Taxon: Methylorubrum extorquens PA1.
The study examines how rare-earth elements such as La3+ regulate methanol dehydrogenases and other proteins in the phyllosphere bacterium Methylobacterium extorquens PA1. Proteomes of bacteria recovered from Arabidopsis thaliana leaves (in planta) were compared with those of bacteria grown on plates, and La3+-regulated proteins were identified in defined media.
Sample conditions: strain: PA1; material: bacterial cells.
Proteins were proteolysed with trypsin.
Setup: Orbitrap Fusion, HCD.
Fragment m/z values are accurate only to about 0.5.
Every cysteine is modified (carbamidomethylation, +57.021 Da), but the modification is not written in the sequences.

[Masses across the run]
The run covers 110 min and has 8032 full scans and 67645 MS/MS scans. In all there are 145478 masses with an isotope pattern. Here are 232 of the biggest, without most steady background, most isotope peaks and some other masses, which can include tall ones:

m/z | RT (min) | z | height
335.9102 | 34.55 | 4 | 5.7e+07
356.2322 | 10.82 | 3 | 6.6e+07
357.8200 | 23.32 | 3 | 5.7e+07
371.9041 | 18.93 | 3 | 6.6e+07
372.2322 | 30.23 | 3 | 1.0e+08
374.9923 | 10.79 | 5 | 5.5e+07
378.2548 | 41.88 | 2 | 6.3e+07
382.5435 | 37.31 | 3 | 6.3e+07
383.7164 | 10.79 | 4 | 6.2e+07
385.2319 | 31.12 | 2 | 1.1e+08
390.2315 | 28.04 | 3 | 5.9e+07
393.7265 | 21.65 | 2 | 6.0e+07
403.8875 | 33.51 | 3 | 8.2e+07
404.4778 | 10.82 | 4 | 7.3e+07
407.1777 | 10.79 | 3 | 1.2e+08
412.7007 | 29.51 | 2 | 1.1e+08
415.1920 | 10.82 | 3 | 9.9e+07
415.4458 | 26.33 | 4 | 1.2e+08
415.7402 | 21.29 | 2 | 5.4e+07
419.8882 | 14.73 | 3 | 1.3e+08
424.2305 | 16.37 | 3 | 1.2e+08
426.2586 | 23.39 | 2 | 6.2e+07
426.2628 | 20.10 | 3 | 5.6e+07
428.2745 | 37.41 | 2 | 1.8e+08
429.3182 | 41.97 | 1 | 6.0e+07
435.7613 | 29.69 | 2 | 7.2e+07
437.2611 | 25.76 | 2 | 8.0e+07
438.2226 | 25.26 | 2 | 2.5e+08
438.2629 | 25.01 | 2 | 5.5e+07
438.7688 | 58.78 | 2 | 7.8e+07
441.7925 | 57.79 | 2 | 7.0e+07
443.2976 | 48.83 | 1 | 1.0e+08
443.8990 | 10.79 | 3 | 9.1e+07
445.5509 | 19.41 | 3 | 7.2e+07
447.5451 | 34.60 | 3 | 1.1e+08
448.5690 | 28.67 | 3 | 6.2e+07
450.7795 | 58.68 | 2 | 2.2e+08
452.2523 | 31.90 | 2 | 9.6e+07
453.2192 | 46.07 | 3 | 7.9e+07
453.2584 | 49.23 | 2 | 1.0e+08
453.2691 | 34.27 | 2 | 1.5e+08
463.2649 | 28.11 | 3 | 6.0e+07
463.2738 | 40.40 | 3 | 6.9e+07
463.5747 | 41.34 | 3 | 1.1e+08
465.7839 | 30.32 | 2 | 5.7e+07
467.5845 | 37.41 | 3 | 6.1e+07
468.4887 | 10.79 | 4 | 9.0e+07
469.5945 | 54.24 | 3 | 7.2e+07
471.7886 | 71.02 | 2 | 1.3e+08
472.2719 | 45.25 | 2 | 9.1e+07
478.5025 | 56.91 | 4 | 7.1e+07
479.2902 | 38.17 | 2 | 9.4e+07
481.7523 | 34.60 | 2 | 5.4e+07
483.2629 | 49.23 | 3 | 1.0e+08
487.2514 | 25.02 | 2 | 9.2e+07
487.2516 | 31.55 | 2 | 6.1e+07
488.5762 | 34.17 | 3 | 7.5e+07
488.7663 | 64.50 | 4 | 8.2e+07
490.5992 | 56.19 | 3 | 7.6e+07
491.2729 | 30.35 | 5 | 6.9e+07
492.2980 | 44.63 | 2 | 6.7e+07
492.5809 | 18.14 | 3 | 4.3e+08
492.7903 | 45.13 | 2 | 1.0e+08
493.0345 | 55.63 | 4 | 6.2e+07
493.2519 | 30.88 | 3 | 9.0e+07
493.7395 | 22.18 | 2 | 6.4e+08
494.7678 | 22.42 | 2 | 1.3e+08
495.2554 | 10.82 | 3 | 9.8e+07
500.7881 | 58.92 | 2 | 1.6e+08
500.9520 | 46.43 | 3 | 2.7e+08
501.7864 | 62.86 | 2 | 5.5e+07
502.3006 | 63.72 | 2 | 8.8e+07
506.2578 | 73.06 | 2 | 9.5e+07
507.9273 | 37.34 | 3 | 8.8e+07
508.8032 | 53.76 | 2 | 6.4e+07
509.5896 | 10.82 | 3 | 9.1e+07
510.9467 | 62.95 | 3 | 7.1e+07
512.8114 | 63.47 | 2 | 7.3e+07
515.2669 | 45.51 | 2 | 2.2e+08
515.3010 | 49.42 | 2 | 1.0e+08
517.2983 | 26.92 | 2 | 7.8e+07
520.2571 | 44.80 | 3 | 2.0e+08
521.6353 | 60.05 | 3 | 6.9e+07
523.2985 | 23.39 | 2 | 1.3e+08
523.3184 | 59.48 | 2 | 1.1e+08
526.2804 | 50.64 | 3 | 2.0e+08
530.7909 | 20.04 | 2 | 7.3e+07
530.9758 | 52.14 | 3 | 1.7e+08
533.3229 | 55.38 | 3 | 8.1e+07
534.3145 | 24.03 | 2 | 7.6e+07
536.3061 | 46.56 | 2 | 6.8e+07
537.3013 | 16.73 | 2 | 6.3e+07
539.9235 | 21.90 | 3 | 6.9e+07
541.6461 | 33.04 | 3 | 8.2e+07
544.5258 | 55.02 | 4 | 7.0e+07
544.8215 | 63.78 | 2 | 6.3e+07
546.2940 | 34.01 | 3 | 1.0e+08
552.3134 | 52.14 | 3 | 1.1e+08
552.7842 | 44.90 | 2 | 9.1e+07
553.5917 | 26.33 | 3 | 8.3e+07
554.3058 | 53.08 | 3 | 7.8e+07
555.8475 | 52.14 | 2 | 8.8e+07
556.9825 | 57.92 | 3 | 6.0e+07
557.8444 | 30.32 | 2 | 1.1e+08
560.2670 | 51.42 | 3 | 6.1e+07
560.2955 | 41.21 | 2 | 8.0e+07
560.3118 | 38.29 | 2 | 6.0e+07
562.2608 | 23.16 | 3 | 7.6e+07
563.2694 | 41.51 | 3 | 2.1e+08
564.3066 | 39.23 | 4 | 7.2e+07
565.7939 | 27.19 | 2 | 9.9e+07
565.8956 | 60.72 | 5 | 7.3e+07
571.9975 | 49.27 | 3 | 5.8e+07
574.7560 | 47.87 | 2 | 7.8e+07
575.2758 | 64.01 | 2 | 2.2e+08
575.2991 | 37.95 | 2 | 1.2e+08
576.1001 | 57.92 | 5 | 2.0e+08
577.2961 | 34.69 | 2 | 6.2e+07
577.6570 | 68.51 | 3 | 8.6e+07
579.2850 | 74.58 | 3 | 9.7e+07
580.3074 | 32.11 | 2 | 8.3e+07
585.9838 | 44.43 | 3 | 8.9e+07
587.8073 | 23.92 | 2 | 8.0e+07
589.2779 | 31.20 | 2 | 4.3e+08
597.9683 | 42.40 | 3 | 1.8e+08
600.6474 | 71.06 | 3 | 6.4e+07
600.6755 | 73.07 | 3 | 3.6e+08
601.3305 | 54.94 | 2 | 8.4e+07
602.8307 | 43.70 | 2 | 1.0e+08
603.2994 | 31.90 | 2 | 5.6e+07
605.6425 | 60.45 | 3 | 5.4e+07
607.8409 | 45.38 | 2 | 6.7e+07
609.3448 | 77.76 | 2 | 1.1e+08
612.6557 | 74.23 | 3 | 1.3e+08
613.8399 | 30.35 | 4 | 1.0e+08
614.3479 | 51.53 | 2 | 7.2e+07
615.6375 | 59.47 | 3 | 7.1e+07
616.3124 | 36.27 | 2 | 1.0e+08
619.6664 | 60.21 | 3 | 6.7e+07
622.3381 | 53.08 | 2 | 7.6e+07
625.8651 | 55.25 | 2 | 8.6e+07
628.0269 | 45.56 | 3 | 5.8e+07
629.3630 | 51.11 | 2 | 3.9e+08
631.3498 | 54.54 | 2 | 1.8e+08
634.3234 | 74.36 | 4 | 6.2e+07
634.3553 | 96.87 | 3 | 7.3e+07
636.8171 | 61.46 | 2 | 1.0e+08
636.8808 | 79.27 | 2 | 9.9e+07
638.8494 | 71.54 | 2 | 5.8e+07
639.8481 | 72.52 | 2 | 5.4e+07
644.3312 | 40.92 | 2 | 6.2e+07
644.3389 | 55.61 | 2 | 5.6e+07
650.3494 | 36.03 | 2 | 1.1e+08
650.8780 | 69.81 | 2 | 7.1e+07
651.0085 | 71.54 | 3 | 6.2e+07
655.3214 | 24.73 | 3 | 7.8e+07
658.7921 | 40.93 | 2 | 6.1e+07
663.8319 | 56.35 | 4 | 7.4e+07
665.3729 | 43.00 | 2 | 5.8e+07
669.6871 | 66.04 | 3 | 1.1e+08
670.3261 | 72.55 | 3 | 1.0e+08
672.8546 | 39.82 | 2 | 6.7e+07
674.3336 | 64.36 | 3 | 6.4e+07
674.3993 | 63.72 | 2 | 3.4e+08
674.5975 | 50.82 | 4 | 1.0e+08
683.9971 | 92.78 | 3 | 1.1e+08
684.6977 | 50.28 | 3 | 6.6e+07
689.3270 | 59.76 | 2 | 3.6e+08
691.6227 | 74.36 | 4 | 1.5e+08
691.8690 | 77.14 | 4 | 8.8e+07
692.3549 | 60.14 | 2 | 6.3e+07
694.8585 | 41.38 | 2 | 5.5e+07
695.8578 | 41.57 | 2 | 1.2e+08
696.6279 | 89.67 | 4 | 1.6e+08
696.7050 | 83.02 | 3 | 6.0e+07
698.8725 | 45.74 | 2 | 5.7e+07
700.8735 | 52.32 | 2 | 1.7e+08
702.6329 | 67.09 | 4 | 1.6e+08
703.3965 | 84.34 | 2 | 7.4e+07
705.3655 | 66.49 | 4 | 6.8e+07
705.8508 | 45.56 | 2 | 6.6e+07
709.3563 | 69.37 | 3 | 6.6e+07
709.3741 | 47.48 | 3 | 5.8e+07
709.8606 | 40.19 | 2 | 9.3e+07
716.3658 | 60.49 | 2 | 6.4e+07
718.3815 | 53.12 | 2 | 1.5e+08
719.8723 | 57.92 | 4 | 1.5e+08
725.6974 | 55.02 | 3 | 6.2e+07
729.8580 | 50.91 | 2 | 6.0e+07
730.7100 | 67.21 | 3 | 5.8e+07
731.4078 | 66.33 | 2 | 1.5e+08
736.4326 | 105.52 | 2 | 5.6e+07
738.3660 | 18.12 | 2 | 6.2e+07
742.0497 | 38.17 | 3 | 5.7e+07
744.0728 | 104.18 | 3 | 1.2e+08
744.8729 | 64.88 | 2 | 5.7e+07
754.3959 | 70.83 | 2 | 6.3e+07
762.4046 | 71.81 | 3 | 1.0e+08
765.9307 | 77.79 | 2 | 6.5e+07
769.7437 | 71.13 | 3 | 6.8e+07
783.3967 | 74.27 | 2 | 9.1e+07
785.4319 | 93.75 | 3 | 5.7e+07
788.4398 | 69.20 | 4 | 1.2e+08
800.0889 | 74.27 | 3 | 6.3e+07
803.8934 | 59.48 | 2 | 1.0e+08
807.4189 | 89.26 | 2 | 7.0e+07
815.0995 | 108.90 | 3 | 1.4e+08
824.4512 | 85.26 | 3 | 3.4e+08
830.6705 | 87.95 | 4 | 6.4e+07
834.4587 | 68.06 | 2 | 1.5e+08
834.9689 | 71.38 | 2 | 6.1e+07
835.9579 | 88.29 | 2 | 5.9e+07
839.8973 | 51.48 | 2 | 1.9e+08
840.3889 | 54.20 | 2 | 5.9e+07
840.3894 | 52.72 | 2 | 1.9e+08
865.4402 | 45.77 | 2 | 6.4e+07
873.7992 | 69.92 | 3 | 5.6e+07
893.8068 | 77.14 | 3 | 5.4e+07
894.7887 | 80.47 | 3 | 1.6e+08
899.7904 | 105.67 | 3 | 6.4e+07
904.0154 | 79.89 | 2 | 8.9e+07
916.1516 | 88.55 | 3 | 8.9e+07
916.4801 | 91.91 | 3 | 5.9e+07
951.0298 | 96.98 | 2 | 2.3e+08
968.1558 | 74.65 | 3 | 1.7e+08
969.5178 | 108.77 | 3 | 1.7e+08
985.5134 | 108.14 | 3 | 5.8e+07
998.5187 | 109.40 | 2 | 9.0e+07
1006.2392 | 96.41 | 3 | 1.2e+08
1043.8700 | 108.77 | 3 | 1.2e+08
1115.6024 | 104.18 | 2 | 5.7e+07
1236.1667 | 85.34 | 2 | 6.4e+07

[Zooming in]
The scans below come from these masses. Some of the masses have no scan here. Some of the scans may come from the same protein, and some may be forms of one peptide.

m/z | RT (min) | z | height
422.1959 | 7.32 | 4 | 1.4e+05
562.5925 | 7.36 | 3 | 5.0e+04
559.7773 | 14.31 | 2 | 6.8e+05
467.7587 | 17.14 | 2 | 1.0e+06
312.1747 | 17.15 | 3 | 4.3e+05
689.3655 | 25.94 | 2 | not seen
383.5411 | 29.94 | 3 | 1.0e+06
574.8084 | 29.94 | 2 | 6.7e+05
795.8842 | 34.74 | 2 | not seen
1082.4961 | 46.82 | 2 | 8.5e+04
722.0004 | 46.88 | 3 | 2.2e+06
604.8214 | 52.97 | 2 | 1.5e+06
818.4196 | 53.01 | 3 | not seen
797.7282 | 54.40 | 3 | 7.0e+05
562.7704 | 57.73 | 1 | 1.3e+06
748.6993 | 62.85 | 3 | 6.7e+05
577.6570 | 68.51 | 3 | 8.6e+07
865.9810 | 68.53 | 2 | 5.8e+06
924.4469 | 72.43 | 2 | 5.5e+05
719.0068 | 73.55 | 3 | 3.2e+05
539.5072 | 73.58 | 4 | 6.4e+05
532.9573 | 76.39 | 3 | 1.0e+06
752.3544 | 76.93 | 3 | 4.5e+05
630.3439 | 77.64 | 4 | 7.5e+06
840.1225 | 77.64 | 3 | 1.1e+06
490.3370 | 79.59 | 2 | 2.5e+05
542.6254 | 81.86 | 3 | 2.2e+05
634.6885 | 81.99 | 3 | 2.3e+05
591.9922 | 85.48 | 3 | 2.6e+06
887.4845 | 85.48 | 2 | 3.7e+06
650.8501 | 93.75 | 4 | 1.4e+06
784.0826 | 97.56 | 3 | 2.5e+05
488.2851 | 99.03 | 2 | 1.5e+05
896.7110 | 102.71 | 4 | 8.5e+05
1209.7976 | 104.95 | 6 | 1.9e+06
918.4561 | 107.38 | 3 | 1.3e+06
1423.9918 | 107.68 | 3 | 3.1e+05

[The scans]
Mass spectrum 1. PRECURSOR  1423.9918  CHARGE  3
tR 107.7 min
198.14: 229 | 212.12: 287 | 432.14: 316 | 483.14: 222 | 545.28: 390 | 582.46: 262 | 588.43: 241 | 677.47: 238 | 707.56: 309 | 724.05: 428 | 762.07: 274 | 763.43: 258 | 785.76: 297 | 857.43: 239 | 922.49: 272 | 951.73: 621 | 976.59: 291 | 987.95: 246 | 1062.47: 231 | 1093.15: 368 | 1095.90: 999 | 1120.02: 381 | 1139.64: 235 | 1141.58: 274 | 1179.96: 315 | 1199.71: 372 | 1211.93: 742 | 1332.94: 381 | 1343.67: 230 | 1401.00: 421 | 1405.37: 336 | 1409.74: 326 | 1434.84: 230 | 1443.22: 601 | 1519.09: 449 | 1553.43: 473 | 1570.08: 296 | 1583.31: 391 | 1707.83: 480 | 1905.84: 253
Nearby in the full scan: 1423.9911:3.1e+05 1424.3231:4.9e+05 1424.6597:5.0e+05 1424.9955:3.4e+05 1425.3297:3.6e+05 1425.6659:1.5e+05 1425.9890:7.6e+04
Ion assignments: no ion series assigned
Proposed sequence: no peptide assigned

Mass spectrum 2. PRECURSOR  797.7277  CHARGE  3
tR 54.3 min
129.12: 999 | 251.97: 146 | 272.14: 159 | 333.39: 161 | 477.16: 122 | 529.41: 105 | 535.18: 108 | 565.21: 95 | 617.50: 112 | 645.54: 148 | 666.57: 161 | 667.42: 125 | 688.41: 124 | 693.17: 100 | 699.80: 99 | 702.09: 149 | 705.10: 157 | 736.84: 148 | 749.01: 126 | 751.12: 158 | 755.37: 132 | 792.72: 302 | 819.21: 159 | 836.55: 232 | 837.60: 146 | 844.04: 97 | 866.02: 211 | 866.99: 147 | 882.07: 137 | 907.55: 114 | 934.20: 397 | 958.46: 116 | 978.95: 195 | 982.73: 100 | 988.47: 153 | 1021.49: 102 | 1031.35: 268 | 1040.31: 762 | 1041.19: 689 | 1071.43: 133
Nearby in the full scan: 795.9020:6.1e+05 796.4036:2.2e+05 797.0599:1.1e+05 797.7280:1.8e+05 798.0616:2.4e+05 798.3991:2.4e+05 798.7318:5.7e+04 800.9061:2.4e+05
Ion assignments: 477.16 -> y4; 755.37 -> y6; 699.80 -> y11 2+; 934.20 -> y16 2+; 1040.31 -> y18 2+; 705.10 -> b13 2+; 819.21 -> b15 2+; 958.46 -> b17 2+; 565.21 -> b6-NH3
Proposed sequence: ALKPDGGELLEERLDYDQKDS
Estimated probability: 90%

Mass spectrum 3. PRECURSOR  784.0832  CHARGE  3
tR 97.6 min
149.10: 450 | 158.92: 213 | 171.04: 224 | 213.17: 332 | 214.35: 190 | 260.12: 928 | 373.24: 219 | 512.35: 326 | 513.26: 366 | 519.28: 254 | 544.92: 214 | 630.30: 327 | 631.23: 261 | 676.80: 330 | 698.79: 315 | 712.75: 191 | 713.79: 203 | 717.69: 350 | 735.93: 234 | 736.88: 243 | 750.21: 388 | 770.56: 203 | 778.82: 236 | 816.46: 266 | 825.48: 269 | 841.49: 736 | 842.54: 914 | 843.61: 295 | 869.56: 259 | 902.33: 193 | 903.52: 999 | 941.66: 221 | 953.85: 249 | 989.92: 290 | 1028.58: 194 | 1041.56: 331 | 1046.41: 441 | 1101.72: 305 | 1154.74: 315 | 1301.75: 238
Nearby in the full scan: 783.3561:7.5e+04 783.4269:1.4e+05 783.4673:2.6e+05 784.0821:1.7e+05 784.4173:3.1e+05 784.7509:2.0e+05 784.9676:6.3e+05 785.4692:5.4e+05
Ion assignments: 770.56 -> y7; 869.56 -> y8; 1041.56 -> y10; 1154.74 -> y11; 1301.75 -> y12; 903.52 -> y16 2+; 953.85 -> y17 2+; 989.92 -> y18 2+; 1046.41 -> y19 2+; 260.12 -> b2; 373.24 -> b3
Proposed sequence: MQIATPYLMFLGDVPDRLAAK
Estimated probability: 90%

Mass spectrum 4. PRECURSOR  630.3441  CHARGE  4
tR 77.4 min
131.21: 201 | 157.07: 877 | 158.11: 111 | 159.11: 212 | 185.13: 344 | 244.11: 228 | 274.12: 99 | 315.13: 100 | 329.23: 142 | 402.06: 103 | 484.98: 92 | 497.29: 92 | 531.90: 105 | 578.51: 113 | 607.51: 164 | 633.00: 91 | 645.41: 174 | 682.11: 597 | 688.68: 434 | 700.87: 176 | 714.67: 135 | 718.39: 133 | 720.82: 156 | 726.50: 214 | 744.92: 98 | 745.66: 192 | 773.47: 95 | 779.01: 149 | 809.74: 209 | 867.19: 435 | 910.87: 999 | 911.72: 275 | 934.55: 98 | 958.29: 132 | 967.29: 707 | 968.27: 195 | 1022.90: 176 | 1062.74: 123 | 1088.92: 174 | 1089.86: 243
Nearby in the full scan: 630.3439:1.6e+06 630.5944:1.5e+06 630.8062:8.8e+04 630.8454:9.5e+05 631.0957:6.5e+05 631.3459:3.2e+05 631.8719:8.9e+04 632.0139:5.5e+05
Ion assignments: 402.06 -> y3; 934.55 -> y7; 1062.74 -> y8; 531.90 -> y8 2+; 688.68 -> y11 2+; 744.92 -> y12 2+; 497.29 -> y12 3+; 809.74 -> y13 2+; 867.19 -> y14 2+; 578.51 -> y14 3+; 910.87 -> y15 2+; 607.51 -> y15 3+; 967.29 -> y16 2+; 645.41 -> y16 3+; 1088.92 -> y18 2+; 779.01 -> y20 3+; 185.13 -> b2; 244.11 -> a3; 315.13 -> a4; 157.07 -> a2 or y1-H2O
Proposed sequence: ALSADQLSDELISLKKEQFNLR
Estimated probability: 99%

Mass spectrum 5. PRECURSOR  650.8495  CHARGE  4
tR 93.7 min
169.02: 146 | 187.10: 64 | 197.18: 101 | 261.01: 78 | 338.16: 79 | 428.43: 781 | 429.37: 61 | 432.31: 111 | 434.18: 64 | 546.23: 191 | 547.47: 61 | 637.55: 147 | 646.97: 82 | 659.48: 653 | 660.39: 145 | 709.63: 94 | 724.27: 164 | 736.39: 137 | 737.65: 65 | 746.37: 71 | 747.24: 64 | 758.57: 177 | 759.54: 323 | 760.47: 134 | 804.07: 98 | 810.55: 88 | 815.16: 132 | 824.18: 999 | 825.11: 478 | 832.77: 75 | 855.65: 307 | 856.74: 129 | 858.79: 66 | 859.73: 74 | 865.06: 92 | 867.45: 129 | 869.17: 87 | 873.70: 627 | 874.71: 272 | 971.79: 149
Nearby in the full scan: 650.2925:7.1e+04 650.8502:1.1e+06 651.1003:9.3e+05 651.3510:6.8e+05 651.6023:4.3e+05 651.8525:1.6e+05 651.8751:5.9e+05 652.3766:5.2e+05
Ion assignments: 432.31 -> y4; 546.23 -> y5; 659.48 -> y6; 758.57 -> y7; 855.65 -> y8; 428.43 -> y8 2+; 746.37 -> y14 2+; 736.39 -> b7; 434.18 -> b8 2+; 724.27 -> b13 2+; 759.54 -> b14 2+; 824.18 -> b15 2+; 873.70 -> b16 2+; 971.79 -> b18 2+; 737.65 -> y14-H2O 2+; 197.18 -> b2-H2O; 815.16 -> b15-H2O 2+; 187.10 -> a2; 637.55 -> b6 or y12-H2O 2+; 867.45 -> b8 or y16 2+; 660.39 -> y6 isotope; 856.74 -> y8 isotope
Proposed sequence: TLDHGLVMELAEHAEVPVINALTK
Estimated probability: 99%

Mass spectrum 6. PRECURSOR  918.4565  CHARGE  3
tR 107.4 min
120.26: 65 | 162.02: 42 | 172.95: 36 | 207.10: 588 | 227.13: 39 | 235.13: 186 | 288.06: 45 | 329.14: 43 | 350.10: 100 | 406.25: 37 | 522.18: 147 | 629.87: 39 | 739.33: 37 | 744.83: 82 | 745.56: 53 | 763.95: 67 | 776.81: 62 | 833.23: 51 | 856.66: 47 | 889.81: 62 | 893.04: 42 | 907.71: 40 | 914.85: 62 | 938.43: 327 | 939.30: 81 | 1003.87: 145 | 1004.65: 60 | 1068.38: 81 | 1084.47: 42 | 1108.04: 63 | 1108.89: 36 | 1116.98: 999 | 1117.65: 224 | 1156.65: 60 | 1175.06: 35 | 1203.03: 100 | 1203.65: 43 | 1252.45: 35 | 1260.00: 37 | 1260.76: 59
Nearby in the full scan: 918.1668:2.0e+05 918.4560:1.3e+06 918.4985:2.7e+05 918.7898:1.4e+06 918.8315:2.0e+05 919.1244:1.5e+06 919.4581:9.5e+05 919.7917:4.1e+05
Ion assignments: 406.25 -> y4; 938.43 -> y16 2+; 1003.87 -> y17 2+; 1068.38 -> y18 2+; 1116.98 -> y19 2+; 744.83 -> y19 3+; 1203.03 -> y21 2+; 1260.00 -> y22 2+; 235.13 -> b2; 350.10 -> b3; 522.18 -> b5; 207.10 -> a2; 120.26 -> imm F
Proposed sequence: SFDGDPEMPLLWYLRDELGLTGTK
Estimated probability: 90%

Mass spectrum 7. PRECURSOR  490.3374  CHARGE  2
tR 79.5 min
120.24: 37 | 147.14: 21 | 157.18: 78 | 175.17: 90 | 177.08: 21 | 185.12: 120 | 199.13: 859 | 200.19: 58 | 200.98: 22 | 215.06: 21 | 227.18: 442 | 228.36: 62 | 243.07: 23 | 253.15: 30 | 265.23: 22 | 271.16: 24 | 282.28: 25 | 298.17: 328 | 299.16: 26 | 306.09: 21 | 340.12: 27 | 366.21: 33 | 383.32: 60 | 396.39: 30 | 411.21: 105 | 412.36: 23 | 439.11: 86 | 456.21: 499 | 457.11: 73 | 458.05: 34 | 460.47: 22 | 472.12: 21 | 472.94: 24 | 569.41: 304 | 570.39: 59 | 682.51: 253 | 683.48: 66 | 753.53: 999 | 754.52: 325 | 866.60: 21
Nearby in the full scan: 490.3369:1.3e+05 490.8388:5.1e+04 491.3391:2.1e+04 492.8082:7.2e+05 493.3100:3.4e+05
Ion assignments: 175.17 -> y1; 456.21 -> y4; 569.41 -> y5; 682.51 -> y6; 753.53 -> y7; 866.60 -> y8; 227.18 -> b2; 298.17 -> b3; 411.21 -> b4; 157.18 -> y1-H2O; 271.16 -> y2-NH3; 199.13 -> a2; 383.32 -> a4; 412.36 -> b4 isotope; 457.11 -> y4 isotope; 570.39 -> y5 isotope; 683.48 -> y6 isotope; 754.52 -> y7 isotope
Proposed sequence: LIALLPALR
Estimated probability: 99%

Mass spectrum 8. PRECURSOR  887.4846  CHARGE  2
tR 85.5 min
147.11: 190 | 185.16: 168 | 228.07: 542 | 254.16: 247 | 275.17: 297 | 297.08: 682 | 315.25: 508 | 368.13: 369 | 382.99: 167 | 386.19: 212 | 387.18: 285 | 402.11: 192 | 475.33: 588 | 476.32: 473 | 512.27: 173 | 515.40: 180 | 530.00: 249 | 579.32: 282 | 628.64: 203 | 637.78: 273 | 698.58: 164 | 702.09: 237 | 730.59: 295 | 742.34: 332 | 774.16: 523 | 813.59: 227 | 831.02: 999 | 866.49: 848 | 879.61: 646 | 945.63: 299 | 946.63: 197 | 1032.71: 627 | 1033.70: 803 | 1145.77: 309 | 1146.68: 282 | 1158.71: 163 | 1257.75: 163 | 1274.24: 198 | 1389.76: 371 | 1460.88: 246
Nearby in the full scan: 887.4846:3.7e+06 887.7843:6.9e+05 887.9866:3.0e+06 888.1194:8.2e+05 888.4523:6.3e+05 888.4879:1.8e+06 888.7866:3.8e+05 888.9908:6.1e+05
Ion assignments: 147.11 -> y1; 275.17 -> y2; 475.33 -> y4; 945.63 -> y8; 1032.71 -> y9; 1145.77 -> y10; 637.78 -> y11 2+; 730.59 -> y13 2+; 774.16 -> y14 2+; 228.07 -> b2; 315.25 -> b3; 386.19 -> b4; 742.34 -> b7; 813.59 -> y7-NH3; 628.64 -> y11-H2O 2+; 297.08 -> b3-H2O; 368.13 -> b4-H2O; 1158.71 -> a11; 946.63 -> y8 isotope; 1146.68 -> y10 isotope
Proposed sequence: [Carbamyl]-ALSADQLSDELISLKK
Estimated probability: 85%
Next best: something unlisted (15%)

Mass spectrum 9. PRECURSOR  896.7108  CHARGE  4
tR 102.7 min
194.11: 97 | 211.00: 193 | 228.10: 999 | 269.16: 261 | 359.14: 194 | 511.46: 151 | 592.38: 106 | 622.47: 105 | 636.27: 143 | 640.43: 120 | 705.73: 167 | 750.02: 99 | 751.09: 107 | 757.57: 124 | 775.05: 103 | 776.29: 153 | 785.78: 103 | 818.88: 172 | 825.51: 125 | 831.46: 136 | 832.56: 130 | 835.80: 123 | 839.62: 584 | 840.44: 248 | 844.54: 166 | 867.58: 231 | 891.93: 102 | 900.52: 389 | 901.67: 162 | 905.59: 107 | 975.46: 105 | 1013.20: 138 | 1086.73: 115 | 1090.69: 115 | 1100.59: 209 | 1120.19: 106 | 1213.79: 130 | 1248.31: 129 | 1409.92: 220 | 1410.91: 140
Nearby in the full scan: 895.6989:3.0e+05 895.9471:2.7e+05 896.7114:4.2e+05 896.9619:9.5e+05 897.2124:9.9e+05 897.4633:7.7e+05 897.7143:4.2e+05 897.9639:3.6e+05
Ion assignments: 511.46 -> y4; 640.43 -> y5; 900.52 -> y7; 1100.59 -> y9; 1213.79 -> y10; 1409.92 -> y12; 705.73 -> y12 2+; 839.62 -> y15 2+; 1013.20 -> y18 2+; 1086.73 -> y19 2+; 776.29 -> y21 3+; 228.10 -> b2; 359.14 -> b3; 1090.69 -> b10; 901.67 -> y7 isotope; 1410.91 -> y12 isotope
Proposed sequence: VQMFSGGNRLPAGPFTDMPGNPVLSLFLENHLK
Estimated probability: 90%

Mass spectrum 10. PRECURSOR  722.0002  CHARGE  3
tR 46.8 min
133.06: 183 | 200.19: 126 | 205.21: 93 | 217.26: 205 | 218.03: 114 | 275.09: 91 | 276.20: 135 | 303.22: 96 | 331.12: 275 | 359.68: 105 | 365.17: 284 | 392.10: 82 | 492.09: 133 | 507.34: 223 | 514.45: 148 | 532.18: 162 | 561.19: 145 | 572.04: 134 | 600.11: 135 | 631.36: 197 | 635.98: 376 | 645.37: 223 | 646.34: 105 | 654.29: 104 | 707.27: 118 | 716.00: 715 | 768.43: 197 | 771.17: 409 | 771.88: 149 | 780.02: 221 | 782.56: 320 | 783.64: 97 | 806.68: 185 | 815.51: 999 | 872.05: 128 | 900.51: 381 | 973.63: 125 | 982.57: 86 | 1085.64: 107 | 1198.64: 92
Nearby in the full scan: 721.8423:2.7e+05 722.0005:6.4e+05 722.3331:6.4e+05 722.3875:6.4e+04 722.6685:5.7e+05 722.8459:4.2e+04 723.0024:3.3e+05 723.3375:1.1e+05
Ion assignments: 532.18 -> y6; 645.37 -> y7; 782.56 -> y8; 982.57 -> y10; 492.09 -> y10 2+; 572.04 -> y11 2+; 635.98 -> y13 2+; 716.00 -> y14 2+; 780.02 -> y15 2+; 815.51 -> y16 2+; 872.05 -> y17 2+; 900.51 -> y18 2+; 654.29 -> y19 3+; 205.21 -> b2; 365.17 -> b3; 771.17 -> y15-H2O 2+; 646.34 -> y7 isotope; 783.64 -> y8 isotope
Proposed sequence: FGCGIAQCGACTVHLGGTAAR
Estimated probability: 99%

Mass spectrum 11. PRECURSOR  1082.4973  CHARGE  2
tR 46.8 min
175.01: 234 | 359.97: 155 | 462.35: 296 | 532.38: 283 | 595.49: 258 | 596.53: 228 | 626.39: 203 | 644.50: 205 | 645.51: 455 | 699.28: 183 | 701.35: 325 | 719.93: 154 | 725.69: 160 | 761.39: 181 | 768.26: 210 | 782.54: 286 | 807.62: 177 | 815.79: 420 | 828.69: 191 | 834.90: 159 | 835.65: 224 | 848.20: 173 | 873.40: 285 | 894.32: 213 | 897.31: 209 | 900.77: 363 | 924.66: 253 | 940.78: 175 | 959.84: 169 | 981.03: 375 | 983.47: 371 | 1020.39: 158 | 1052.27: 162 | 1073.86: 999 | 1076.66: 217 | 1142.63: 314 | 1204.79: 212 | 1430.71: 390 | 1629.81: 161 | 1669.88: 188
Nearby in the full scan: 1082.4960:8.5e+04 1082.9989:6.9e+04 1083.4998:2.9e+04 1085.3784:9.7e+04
The same neutral mass as scan 10, at another charge and at about the same time. Recurring here: scan 10's y6, y7, y8, y16 2+ and y18 2+.
Ion assignments: 175.01 -> y1; 532.38 -> y6; 645.51 -> y7; 782.54 -> y8; 1142.63 -> y11; 1430.71 -> y14; 1629.81 -> y16; 815.79 -> y16 2+; 900.77 -> y18 2+; 894.32 -> b8; 924.66 -> b18 2+; 1073.86 -> parent-H2O 2+
Proposed sequence: FGCGIAQCGACTVHLGGTAAR
Estimated probability: 99%

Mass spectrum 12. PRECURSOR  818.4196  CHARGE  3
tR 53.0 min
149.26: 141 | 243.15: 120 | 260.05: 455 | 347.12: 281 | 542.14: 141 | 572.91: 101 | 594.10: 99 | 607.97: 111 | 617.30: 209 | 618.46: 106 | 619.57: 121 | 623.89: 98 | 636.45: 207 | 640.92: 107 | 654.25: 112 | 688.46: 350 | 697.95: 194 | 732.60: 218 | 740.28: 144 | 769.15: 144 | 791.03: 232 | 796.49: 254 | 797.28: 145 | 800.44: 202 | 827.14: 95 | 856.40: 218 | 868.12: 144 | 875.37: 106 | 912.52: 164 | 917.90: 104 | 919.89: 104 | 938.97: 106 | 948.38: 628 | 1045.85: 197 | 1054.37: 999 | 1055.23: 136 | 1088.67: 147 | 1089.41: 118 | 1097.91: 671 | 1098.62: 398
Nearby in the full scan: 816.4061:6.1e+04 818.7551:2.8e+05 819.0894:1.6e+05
Ion assignments: 617.30 -> y7; 688.46 -> y8; 1098.62 -> y12; 740.28 -> y16 2+; 791.03 -> y17 2+; 919.89 -> y19 2+; 948.38 -> y20 2+; 1054.37 -> y22 2+; 1097.91 -> y23 2+; 260.05 -> b2; 347.12 -> b3; 827.14 -> b16 2+; 1088.67 -> y23-H2O 2+; 243.15 -> b2-NH3; 542.14 -> b5-NH3; 618.46 -> y7 isotope
Proposed sequence: MQSPDGQETGRPAAILIAGPTASGK
Estimated probability: 90%

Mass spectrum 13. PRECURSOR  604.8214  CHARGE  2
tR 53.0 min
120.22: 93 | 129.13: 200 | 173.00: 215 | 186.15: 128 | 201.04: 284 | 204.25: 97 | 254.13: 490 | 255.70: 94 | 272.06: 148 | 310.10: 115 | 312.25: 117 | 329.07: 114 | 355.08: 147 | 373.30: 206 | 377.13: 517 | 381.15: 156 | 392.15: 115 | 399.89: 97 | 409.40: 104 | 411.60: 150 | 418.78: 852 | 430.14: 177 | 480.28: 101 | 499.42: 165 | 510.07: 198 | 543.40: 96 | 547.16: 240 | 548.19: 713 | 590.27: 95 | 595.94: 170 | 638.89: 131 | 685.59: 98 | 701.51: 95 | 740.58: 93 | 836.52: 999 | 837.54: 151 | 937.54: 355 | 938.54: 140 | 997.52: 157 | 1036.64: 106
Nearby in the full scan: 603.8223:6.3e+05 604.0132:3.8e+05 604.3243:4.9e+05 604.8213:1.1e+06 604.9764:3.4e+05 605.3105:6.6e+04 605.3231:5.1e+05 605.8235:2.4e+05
Ion assignments: 381.15 -> y3; 480.28 -> y4; 836.52 -> y7; 418.78 -> y7 2+; 937.54 -> y8; 1036.64 -> y9; 173.00 -> b2; 272.06 -> b3; 373.30 -> b4; 129.13 -> y1-H2O; 590.27 -> y5-H2O; 254.13 -> b3-H2O; 355.08 -> b4-H2O; 595.94 -> parent-H2O 2+; 120.22 -> imm F; 837.54 -> y7 isotope; 938.54 -> y8 isotope
Proposed sequence: ATVTPMQVSFK
Estimated probability: 99%

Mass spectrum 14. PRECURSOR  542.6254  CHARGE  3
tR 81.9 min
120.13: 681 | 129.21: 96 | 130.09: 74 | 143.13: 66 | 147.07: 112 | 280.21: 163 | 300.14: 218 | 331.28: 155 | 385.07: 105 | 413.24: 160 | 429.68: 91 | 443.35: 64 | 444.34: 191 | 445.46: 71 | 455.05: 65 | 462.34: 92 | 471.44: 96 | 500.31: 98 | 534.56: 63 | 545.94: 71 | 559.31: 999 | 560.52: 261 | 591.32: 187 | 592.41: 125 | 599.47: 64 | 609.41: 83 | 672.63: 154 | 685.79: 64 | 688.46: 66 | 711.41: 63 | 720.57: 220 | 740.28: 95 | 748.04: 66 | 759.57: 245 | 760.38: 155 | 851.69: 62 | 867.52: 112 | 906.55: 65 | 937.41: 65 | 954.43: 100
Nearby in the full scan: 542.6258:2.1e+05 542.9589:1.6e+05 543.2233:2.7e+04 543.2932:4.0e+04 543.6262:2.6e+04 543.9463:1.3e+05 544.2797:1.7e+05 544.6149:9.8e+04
Ion assignments: 147.07 -> y1; 331.28 -> y3; 462.34 -> y4; 559.31 -> y5; 280.21 -> y5 2+; 672.63 -> y6; 759.57 -> y7; 906.55 -> y8; 444.34 -> b4; 591.32 -> b5; 720.57 -> b6; 867.52 -> b7; 954.43 -> b8; 534.56 -> b9 2+; 129.21 -> y1-H2O; 937.41 -> b8-NH3; 740.28 -> b13 2+ or y13-H2O 2+; 120.13 -> imm F; 445.46 -> b4 isotope; 760.38 -> y7 isotope
Proposed sequence: KTDVFEFSLPMALK
Estimated probability: 99%

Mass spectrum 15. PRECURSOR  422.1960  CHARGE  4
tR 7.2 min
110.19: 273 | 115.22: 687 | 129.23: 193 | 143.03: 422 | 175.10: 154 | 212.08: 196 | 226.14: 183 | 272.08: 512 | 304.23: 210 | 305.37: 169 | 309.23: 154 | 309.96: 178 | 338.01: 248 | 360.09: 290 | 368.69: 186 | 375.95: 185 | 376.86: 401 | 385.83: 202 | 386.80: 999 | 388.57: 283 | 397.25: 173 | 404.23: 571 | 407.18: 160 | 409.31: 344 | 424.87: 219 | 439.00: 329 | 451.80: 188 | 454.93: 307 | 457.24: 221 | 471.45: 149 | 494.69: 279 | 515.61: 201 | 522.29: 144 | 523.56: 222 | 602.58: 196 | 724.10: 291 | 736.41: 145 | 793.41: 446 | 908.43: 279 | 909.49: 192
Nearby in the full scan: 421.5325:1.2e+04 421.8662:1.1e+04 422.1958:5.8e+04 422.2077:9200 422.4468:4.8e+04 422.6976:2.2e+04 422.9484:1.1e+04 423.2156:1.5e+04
Ion assignments: 175.10 -> y1; 272.08 -> y2; 409.31 -> y3; 736.41 -> y6; 368.69 -> y6 2+; 793.41 -> y7; 397.25 -> y7 2+; 724.10 -> y13 2+; 143.03 -> b2; 115.22 -> a2; 212.08 -> a3; 110.19 -> imm H
Proposed sequence: AAPNDGTHEGPTEHPR
Estimated probability: 90%

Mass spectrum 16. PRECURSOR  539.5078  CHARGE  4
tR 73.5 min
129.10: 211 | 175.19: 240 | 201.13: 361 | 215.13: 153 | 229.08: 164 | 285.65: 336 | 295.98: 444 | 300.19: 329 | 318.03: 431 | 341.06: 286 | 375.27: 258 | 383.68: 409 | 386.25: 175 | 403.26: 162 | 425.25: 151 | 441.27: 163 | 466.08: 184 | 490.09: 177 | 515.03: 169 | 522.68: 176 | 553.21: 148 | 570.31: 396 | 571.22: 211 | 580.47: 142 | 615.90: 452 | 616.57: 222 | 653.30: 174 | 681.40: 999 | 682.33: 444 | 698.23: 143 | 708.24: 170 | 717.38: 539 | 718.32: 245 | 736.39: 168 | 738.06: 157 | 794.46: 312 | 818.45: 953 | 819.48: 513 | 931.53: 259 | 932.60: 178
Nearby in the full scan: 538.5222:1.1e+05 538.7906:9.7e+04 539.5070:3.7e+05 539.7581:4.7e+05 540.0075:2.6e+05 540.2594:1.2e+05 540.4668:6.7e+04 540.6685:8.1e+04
Ion assignments: 175.19 -> y1; 441.27 -> y3; 570.31 -> y4; 285.65 -> y4 2+; 717.38 -> y5; 818.45 -> y6; 931.53 -> y7; 580.47 -> y9 2+; 615.90 -> y10 2+; 738.06 -> y12 2+; 553.21 -> b5; 794.46 -> b7; 375.27 -> b4-H2O; 653.30 -> a6; 681.40 -> y11 2+ or b6; 718.32 -> y5 isotope; 819.48 -> y6 isotope; 932.60 -> y7 isotope
Proposed sequence: ASHPCQIMADLLTFEEHR
Estimated probability: 99%

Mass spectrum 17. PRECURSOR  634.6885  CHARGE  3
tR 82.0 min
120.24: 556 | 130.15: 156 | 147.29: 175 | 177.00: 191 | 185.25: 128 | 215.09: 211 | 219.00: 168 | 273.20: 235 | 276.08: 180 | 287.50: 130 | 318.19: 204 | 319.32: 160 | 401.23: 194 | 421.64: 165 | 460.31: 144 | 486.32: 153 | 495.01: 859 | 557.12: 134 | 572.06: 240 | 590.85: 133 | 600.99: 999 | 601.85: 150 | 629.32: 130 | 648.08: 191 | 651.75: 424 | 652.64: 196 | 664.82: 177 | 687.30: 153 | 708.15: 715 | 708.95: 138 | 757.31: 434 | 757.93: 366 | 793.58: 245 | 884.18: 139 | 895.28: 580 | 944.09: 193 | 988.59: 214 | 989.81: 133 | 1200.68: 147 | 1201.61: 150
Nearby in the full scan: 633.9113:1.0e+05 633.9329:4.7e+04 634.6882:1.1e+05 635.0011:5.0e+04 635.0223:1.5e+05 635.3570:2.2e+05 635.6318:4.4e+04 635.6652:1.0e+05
Ion assignments: 147.29 -> y1; 988.59 -> y9; 495.01 -> y9 2+; 1200.68 -> y11; 600.99 -> y11 2+; 401.23 -> y11 3+; 651.75 -> y12 2+; 708.15 -> y13 2+; 757.31 -> y14 2+; 895.28 -> y17 2+; 318.19 -> b3; 130.15 -> y1-NH3; 276.08 -> y2-H2O; 460.31 -> a5; 120.24 -> imm F
Proposed sequence: IGFAVLTPDPDRVVAGFK
Estimated probability: 90%

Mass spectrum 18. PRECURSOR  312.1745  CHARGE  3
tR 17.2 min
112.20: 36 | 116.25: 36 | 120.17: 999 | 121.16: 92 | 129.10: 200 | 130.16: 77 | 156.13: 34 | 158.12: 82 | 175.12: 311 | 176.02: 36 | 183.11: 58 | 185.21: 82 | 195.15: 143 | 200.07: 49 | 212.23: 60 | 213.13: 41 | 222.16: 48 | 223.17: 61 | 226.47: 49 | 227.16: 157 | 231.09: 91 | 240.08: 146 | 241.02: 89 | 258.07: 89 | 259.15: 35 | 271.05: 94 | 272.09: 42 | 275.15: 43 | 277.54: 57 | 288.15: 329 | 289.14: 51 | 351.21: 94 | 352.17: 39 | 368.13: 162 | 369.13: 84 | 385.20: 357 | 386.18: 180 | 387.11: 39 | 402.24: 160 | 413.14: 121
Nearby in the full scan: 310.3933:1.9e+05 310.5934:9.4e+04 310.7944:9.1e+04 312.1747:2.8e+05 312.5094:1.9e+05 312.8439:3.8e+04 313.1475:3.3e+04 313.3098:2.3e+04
Ion assignments: 175.12 -> y1; 288.15 -> y2; 402.24 -> y3; 275.15 -> y4 2+; 158.12 -> y1-NH3; 385.20 -> y3-NH3; 240.08 -> b2-H2O; 368.13 -> b3-H2O; 258.07 -> b2 or b4-H2O 2+; 120.17 -> imm F
Proposed sequence: KEQFNLR
Estimated probability: 98%

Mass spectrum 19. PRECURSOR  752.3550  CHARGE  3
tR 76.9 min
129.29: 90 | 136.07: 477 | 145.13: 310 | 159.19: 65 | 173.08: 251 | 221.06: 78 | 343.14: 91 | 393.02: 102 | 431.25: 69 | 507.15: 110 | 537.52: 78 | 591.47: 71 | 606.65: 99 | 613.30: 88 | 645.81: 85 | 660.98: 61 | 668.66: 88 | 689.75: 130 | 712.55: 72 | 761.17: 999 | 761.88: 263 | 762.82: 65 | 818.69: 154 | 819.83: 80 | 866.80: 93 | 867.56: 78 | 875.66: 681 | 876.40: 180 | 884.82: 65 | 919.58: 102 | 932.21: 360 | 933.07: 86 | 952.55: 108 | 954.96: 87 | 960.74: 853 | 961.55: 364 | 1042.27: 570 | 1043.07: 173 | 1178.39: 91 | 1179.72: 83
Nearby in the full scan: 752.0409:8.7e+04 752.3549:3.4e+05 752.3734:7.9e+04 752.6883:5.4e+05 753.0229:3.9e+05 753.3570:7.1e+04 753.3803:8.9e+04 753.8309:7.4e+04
Ion assignments: 507.15 -> y4; 952.55 -> y7; 1178.39 -> y9; 761.17 -> y11 2+; 818.69 -> y12 2+; 875.66 -> y13 2+; 932.21 -> y14 2+; 960.74 -> y15 2+; 1042.27 -> y16 2+; 173.08 -> b2; 393.02 -> b4; 145.13 -> a2; 136.07 -> imm Y; 159.19 -> imm W
Proposed sequence: TAYGINDWRPEWCVGQFR
Estimated probability: 99%

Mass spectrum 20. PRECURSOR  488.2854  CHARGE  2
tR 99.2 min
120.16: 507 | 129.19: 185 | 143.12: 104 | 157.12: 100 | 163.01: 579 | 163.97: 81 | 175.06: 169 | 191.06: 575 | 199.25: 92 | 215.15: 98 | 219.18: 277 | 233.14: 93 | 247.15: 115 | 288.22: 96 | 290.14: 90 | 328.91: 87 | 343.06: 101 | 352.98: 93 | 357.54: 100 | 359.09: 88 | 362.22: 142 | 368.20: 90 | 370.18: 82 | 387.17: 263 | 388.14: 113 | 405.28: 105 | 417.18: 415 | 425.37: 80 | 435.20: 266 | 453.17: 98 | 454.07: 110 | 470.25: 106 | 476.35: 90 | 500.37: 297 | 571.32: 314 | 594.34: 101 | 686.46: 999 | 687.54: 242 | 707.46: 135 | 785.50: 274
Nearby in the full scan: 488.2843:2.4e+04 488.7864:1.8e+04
Ion assignments: 175.06 -> y1; 288.22 -> y2; 500.37 -> y4; 571.32 -> y5; 686.46 -> y6; 785.50 -> y7; 191.06 -> b1; 290.14 -> b2; 405.28 -> b3; 476.35 -> b4; 157.12 -> y1-H2O; 370.18 -> y3-NH3; 163.01 -> a1; 387.17 -> y3 or b3-H2O; 120.16 -> imm F; 687.54 -> y6 isotope
Proposed sequence: [Carbamyl]-FVDAIVIR
Estimated probability: 90%

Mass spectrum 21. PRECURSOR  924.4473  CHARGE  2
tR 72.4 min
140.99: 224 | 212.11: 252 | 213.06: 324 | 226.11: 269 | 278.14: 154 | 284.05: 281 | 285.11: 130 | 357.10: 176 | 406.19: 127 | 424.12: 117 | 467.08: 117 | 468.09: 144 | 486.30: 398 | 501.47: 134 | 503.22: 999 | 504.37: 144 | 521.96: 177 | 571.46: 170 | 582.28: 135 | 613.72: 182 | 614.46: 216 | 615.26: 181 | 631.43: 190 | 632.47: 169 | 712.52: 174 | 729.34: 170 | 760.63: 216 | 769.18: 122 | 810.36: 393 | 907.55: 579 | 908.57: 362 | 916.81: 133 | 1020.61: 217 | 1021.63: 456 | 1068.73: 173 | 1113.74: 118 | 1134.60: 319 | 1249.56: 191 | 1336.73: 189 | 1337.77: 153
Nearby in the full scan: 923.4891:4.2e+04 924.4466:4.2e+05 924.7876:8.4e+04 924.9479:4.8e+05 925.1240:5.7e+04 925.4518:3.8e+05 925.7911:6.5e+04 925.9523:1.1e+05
Ion assignments: 278.14 -> y2; 406.19 -> y3; 503.22 -> y4; 631.43 -> y5; 760.63 -> y6; 907.55 -> y7; 1020.61 -> y8; 486.30 -> y4-NH3; 614.46 -> y5-NH3; 212.11 -> b3-H2O; 424.12 -> b5-H2O; 582.28 -> b7-H2O; 810.36 -> y14 2+ or b9-H2O; 504.37 -> y4 isotope; 908.57 -> y7 isotope
Proposed sequence: GTAPDASDLLFEQPQMK
Estimated probability: 99%

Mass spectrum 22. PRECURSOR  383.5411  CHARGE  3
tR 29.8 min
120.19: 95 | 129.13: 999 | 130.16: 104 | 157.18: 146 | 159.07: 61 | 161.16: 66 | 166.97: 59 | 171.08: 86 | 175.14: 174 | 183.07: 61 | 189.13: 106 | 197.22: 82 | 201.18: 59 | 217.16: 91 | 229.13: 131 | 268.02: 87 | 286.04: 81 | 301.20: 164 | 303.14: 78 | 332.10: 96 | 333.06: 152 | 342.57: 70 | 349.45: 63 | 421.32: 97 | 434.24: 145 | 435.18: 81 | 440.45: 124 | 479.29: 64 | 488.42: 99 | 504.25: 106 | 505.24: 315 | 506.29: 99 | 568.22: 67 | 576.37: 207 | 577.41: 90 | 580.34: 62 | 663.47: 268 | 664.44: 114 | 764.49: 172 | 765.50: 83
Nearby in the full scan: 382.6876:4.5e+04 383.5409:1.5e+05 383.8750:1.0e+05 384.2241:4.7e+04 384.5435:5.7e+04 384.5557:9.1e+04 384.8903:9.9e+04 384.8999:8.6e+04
Ion assignments: 175.14 -> y1; 303.14 -> y2; 434.24 -> y3; 505.24 -> y4; 576.37 -> y5; 663.47 -> y6; 764.49 -> y7; 440.45 -> y8 2+; 157.18 -> b2; 349.45 -> b8-H2O 2+; 129.13 -> a2; 506.29 -> y4 isotope; 577.41 -> y5 isotope; 664.44 -> y6 isotope; 765.50 -> y7 isotope
Proposed sequence: GVLDTSAAMKR
Estimated probability: 99%

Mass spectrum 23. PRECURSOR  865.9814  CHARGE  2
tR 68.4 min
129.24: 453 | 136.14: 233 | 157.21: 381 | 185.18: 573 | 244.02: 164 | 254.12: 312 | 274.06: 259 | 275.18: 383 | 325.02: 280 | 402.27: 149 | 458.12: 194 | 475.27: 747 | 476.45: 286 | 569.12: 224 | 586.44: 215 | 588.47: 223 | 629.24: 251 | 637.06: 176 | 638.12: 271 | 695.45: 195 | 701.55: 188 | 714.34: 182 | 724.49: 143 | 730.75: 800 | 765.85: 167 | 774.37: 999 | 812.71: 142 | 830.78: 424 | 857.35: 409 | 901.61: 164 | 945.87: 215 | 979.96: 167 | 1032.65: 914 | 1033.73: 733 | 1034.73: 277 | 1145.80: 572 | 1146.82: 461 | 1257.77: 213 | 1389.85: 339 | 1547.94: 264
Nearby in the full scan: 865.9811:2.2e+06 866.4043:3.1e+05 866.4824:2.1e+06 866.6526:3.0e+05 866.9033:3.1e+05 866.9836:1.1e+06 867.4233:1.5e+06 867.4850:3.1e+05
Against scan 8, this peptide measures about 43.01 Da lighter. Recurring here: scan 8's y2, y4, y8, y9, y10, y13 2+ and y14 2+. Moved by the same mass: that scan's b2 to 185.18.
Ion assignments: 275.18 -> y2; 475.27 -> y4; 588.47 -> y5; 701.55 -> y6; 945.87 -> y8; 1032.65 -> y9; 1145.80 -> y10; 730.75 -> y13 2+; 774.37 -> y14 2+; 185.18 -> b2; 458.12 -> b5; 586.44 -> b6; 901.61 -> b9; 129.24 -> y1-H2O; 812.71 -> y7-H2O; 254.12 -> b3-H2O; 325.02 -> b4-H2O; 569.12 -> b6-NH3; 157.21 -> a2; 244.02 -> a3; 830.78 -> y7 or y15 2+; 857.35 -> parent-H2O 2+; 476.45 -> y4 isotope; 1033.73 -> y9 isotope; 1146.82 -> y10 isotope
Proposed sequence: ALSADQLSDELISLKK
Estimated probability: 99%

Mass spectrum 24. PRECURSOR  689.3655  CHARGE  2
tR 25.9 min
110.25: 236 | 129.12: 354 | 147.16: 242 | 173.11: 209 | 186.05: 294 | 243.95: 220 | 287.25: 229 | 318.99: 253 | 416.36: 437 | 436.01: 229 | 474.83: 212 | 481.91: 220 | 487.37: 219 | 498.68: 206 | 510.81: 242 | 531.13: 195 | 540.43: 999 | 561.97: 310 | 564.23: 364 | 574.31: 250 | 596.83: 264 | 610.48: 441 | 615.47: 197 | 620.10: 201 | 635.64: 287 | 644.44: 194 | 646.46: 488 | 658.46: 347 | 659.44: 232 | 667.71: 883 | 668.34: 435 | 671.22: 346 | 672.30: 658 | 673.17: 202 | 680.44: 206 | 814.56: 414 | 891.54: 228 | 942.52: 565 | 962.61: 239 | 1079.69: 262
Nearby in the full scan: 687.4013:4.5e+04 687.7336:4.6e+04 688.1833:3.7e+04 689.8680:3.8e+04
Ion assignments: 147.16 -> y1; 416.36 -> y4; 487.37 -> y5; 615.47 -> y6; 672.30 -> y7; 814.56 -> y9; 942.52 -> y10; 1079.69 -> y11; 540.43 -> y11 2+; 596.83 -> y12 2+; 186.05 -> b2; 564.23 -> b5; 891.54 -> b9; 962.61 -> b10; 481.91 -> b10 2+; 129.12 -> y1-H2O; 680.44 -> parent-H2O 2+; 110.25 -> imm H; 673.17 -> y7 isotope
Proposed sequence: [Carbamyl]-AAIHQAAGQAPATK
Estimated probability: 55%
Next best: something unlisted (45%)

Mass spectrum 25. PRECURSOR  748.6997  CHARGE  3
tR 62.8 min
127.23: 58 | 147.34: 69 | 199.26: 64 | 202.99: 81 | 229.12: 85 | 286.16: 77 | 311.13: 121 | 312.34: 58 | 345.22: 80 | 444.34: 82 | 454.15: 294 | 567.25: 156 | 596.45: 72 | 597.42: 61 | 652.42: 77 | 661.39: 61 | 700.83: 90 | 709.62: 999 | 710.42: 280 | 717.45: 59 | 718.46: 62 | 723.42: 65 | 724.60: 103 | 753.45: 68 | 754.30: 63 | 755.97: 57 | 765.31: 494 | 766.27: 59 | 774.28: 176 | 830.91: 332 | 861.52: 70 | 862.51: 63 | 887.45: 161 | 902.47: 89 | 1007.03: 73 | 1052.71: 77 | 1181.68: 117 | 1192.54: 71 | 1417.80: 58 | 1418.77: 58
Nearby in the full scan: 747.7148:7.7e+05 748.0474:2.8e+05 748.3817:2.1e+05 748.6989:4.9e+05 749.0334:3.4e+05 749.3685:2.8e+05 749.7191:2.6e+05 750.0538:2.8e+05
Ion assignments: 345.22 -> y3; 444.34 -> y4; 861.52 -> y7; 596.45 -> y11 2+; 1417.80 -> y13; 709.62 -> y13 2+; 774.28 -> y14 2+; 1007.03 -> b19 2+; 454.15 -> b5-H2O; 567.25 -> b6-H2O; 700.83 -> y13-NH3 2+ or y13-H2O 2+; 765.31 -> y14-H2O 2+ or y14-NH3 2+; 1418.77 -> y13 isotope
Proposed sequence: EGGLDLIEPEGSADCKEVIGR
Estimated probability: 90%

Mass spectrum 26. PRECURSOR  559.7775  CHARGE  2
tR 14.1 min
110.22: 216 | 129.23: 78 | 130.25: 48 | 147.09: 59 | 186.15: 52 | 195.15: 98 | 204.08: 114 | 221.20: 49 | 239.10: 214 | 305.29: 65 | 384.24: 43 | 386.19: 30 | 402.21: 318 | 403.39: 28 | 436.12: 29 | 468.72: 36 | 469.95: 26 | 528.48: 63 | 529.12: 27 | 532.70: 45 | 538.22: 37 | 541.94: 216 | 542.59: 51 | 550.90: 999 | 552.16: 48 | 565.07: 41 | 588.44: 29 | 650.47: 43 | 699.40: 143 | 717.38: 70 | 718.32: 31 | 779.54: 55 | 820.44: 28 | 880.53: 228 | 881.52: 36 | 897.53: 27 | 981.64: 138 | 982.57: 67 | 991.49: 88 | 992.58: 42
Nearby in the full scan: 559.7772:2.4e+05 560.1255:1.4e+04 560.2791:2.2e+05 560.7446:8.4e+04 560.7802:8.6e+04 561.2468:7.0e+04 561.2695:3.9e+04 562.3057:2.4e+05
Ion assignments: 147.09 -> y1; 204.08 -> y2; 305.29 -> y3; 402.21 -> y4; 650.47 -> y6; 779.54 -> y7; 880.53 -> y8; 981.64 -> y9; 239.10 -> b2; 717.38 -> b6; 129.23 -> y1-H2O; 186.15 -> y2-H2O; 384.24 -> y4-H2O; 221.20 -> b2-H2O; 699.40 -> b6-H2O; 897.53 -> b8-H2O; 550.90 -> parent-H2O 2+; 403.39 -> y4 isotope; 718.32 -> b6 isotope; 881.52 -> y8 isotope; 982.57 -> y9 isotope
Proposed sequence: HTTETFPTGK
Estimated probability: 99%

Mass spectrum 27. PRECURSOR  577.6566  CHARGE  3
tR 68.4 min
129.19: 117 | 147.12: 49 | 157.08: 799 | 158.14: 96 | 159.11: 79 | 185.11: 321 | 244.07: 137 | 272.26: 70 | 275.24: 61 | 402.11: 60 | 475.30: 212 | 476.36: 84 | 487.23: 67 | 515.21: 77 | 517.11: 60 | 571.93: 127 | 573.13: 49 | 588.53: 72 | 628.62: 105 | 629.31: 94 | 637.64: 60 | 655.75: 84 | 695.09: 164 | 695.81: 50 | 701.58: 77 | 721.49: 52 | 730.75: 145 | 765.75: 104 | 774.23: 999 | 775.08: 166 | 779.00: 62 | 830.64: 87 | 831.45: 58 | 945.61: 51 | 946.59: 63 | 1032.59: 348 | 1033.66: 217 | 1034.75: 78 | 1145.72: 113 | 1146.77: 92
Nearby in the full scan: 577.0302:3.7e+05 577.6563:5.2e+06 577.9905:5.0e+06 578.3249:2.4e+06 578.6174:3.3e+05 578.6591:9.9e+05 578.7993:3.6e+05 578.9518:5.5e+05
The same neutral mass as scan 23, at another charge and at about the same time. The peaks in common include scan 23's y4, y5, y6, y8, y9, y10, y13 2+ and y14 2+.
Ion assignments: 147.12 -> y1; 275.24 -> y2; 475.30 -> y4; 588.53 -> y5; 701.58 -> y6; 945.61 -> y8; 1032.59 -> y9; 517.11 -> y9 2+; 1145.72 -> y10; 637.64 -> y11 2+; 695.09 -> y12 2+; 730.75 -> y13 2+; 774.23 -> y14 2+; 185.11 -> b2; 272.26 -> b3; 629.31 -> b12 2+; 721.49 -> y13-H2O 2+; 157.08 -> a2; 129.19 -> y1-H2O or y2-H2O 2+; 830.64 -> y7 or y15 2+; 571.93 -> parent-H2O 3+; 476.36 -> y4 isotope; 1033.66 -> y9 isotope; 1146.77 -> y10 isotope
Proposed sequence: ALSADQLSDELISLKK
Estimated probability: 99%

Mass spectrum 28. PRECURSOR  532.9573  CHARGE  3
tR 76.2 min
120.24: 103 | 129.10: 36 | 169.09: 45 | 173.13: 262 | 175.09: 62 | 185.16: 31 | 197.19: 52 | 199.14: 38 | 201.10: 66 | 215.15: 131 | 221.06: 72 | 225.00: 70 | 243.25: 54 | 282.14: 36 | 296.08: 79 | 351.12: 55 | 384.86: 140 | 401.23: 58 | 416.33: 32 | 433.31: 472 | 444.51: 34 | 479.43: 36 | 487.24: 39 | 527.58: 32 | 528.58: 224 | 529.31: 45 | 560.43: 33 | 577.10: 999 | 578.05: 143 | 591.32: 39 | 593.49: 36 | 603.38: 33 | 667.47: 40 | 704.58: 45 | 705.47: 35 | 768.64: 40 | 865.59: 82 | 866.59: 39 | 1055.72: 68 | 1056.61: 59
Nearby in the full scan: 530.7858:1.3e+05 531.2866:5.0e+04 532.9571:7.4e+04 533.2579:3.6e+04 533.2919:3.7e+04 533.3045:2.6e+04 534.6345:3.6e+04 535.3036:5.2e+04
Ion assignments: 175.09 -> y1; 560.43 -> y4; 444.51 -> y7 2+; 1055.72 -> y9; 528.58 -> y9 2+; 577.10 -> y10 2+; 243.25 -> b2; 603.38 -> b11-H2O 2+; 215.15 -> a2
Proposed sequence: ELAMPPALVDWAKR
Estimated probability: 99%

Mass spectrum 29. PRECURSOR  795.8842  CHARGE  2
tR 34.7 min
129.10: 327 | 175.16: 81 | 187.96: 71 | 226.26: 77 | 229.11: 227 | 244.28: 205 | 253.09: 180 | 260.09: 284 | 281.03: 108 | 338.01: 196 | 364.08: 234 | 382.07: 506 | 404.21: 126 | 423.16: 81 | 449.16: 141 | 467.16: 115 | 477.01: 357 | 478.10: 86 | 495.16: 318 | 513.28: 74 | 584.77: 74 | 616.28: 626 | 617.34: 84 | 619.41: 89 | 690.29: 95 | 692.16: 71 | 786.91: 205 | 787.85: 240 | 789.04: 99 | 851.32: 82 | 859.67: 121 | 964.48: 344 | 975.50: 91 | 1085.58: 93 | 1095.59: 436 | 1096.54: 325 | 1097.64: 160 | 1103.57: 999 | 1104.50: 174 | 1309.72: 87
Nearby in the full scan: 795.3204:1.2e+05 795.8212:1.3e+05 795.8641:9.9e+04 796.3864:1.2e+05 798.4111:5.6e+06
Ion assignments: 175.16 -> y1; 616.28 -> y5; 1103.57 -> y10; 229.11 -> b2; 975.50 -> b9; 1085.58 -> y10-H2O; 786.91 -> parent-H2O 2+; 787.85 -> parent-NH3 2+; 617.34 -> y5 isotope; 1104.50 -> y10 isotope
Proposed sequence: VEMKPFAGDPQSER
Estimated probability: 90%

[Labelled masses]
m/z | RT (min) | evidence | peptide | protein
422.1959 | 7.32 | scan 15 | AAPNDGTHEGPTEHPR | uppP
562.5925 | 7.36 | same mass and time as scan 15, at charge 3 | AAPNDGTHEGPTEHPR | uppP
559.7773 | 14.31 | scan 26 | HTTETFPTGK | EBNA-1 nuclear protein (A0A2N9AR03)
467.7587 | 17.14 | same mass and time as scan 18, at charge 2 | KEQFNLR | rpmC
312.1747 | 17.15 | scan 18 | KEQFNLR | rpmC
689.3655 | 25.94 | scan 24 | [Carbamyl]-AAIHQAAGQAPATK (uncertain) | Oxidoreductase, 2Fe-2S subunit (A0A2N9AJ47), if the peptide is right
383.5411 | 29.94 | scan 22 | GVLDTSAAMKR | argF
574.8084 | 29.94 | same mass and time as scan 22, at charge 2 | GVLDTSAAMKR | argF
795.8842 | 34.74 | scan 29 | VEMKPFAGDPQSER | Uncharacterized protein (A0AAX3WKG7)
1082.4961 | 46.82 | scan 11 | FGCGIAQCGACTVHLGGTAAR | Oxidoreductase, 2Fe-2S subunit (A0A2N9AJ47)
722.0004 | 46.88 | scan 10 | FGCGIAQCGACTVHLGGTAAR | Oxidoreductase, 2Fe-2S subunit (A0A2N9AJ47)
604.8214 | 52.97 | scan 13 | ATVTPMQVSFK | Uncharacterized protein (A0AAX3WKG7)
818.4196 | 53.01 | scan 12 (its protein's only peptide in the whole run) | MQSPDGQETGRPAAILIAGPTASGK | miaA (rests on one peptide)
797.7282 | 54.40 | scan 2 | ALKPDGGELLEERLDYDQKDS | Uncharacterized protein (A0AAX3WKG7)
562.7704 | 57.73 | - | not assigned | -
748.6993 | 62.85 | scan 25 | EGGLDLIEPEGSADCKEVIGR | Putative diacylglycerol kinase (A0A2N9AUN2)
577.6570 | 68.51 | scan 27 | ALSADQLSDELISLKK | rpmC
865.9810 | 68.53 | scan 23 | ALSADQLSDELISLKK | rpmC
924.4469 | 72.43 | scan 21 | GTAPDASDLLFEQPQMK | Uncharacterized protein (A0AAX3WKG7)
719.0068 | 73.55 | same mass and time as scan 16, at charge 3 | ASHPCQIMADLLTFEEHR | argF
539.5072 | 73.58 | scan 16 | ASHPCQIMADLLTFEEHR | argF
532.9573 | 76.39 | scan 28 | ELAMPPALVDWAKR | argF
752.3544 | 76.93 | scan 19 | TAYGINDWRPEWCVGQFR | EBNA-1 nuclear protein (A0A2N9AR03)
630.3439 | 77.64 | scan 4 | ALSADQLSDELISLKKEQFNLR | rpmC
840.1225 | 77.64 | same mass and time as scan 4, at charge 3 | ALSADQLSDELISLKKEQFNLR | rpmC
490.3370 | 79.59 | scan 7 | LIALLPALR | Putative diacylglycerol kinase (A0A2N9AUN2)
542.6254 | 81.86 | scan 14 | KTDVFEFSLPMALK | uppP
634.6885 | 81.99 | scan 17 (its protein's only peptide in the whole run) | IGFAVLTPDPDRVVAGFK | SMP-30/gluconolactonase/LRE family protein (A0AAX3WF97) (rests on one peptide)
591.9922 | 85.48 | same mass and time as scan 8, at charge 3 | [Carbamyl]-ALSADQLSDELISLKK | rpmC
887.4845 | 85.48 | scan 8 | [Carbamyl]-ALSADQLSDELISLKK | rpmC
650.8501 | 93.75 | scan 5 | TLDHGLVMELAEHAEVPVINALTK | argF
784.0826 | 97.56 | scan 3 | MQIATPYLMFLGDVPDRLAAK | EBNA-1 nuclear protein (A0A2N9AR03)
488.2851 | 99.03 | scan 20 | [Carbamyl]-FVDAIVIR | argF
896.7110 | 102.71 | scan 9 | VQMFSGGNRLPAGPFTDMPGNPVLSLFLENHLK | Uncharacterized protein (A0AAX3WKG7)
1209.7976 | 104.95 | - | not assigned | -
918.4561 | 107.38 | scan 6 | SFDGDPEMPLLWYLRDELGLTGTK | Oxidoreductase, 2Fe-2S subunit (A0A2N9AJ47)
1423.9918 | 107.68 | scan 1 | not assigned | -

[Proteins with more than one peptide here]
- Scans 2, 9, 13, 21 and 29: 5 peptides of Uncharacterized protein (KEC54_10290, A0AAX3WKG7, Methylorubrum extorquens). These scans cover residues 48-64, 112-144, 169-179, 188-201 and 229-249 of its 249 residues.
- Scans 3, 19 and 26: 3 peptides of EBNA-1 nuclear protein (TK0001_3127, A0A2N9AR03, Methylorubrum extorquens). These scans cover residues 1-39 and 124-133 of its 336 residues.
- Scans 4, 8, 18, 23 and 27: 3 peptides of Large ribosomal subunit protein uL29 (rpmC, A0A1S1P9L8, Methylorubrum extorquens). These scans cover residues 12-33 of its 71 residues.
- Scans 5, 16, 20, 22 and 28: 5 peptides of Ornithine carbamoyltransferase (argF, A0AAX3WCY3, Methylorubrum extorquens). These scans cover residues 28-38, 108-157 and 196-209 of its 316 residues.
- Scans 6, 10 and 11: 2 peptides of Oxidoreductase, 2Fe-2S subunit (TK0001_0782, A0A2N9AJ47, Methylorubrum extorquens). These scans cover residues 15-59 of its 161 residues. Scan 24 may belong here too.
- Scans 7 and 25: 2 peptides of Putative diacylglycerol kinase (TK0001_4434, A0A2N9AUN2, Methylorubrum extorquens). These scans cover residues 36-56 and 232-240 of its 309 residues.
- Scans 14 and 15: 2 peptides of Undecaprenyl-diphosphatase (uppP, A0AAX3WPZ5, Methylorubrum extorquens). These scans cover residues 137-166 of its 283 residues.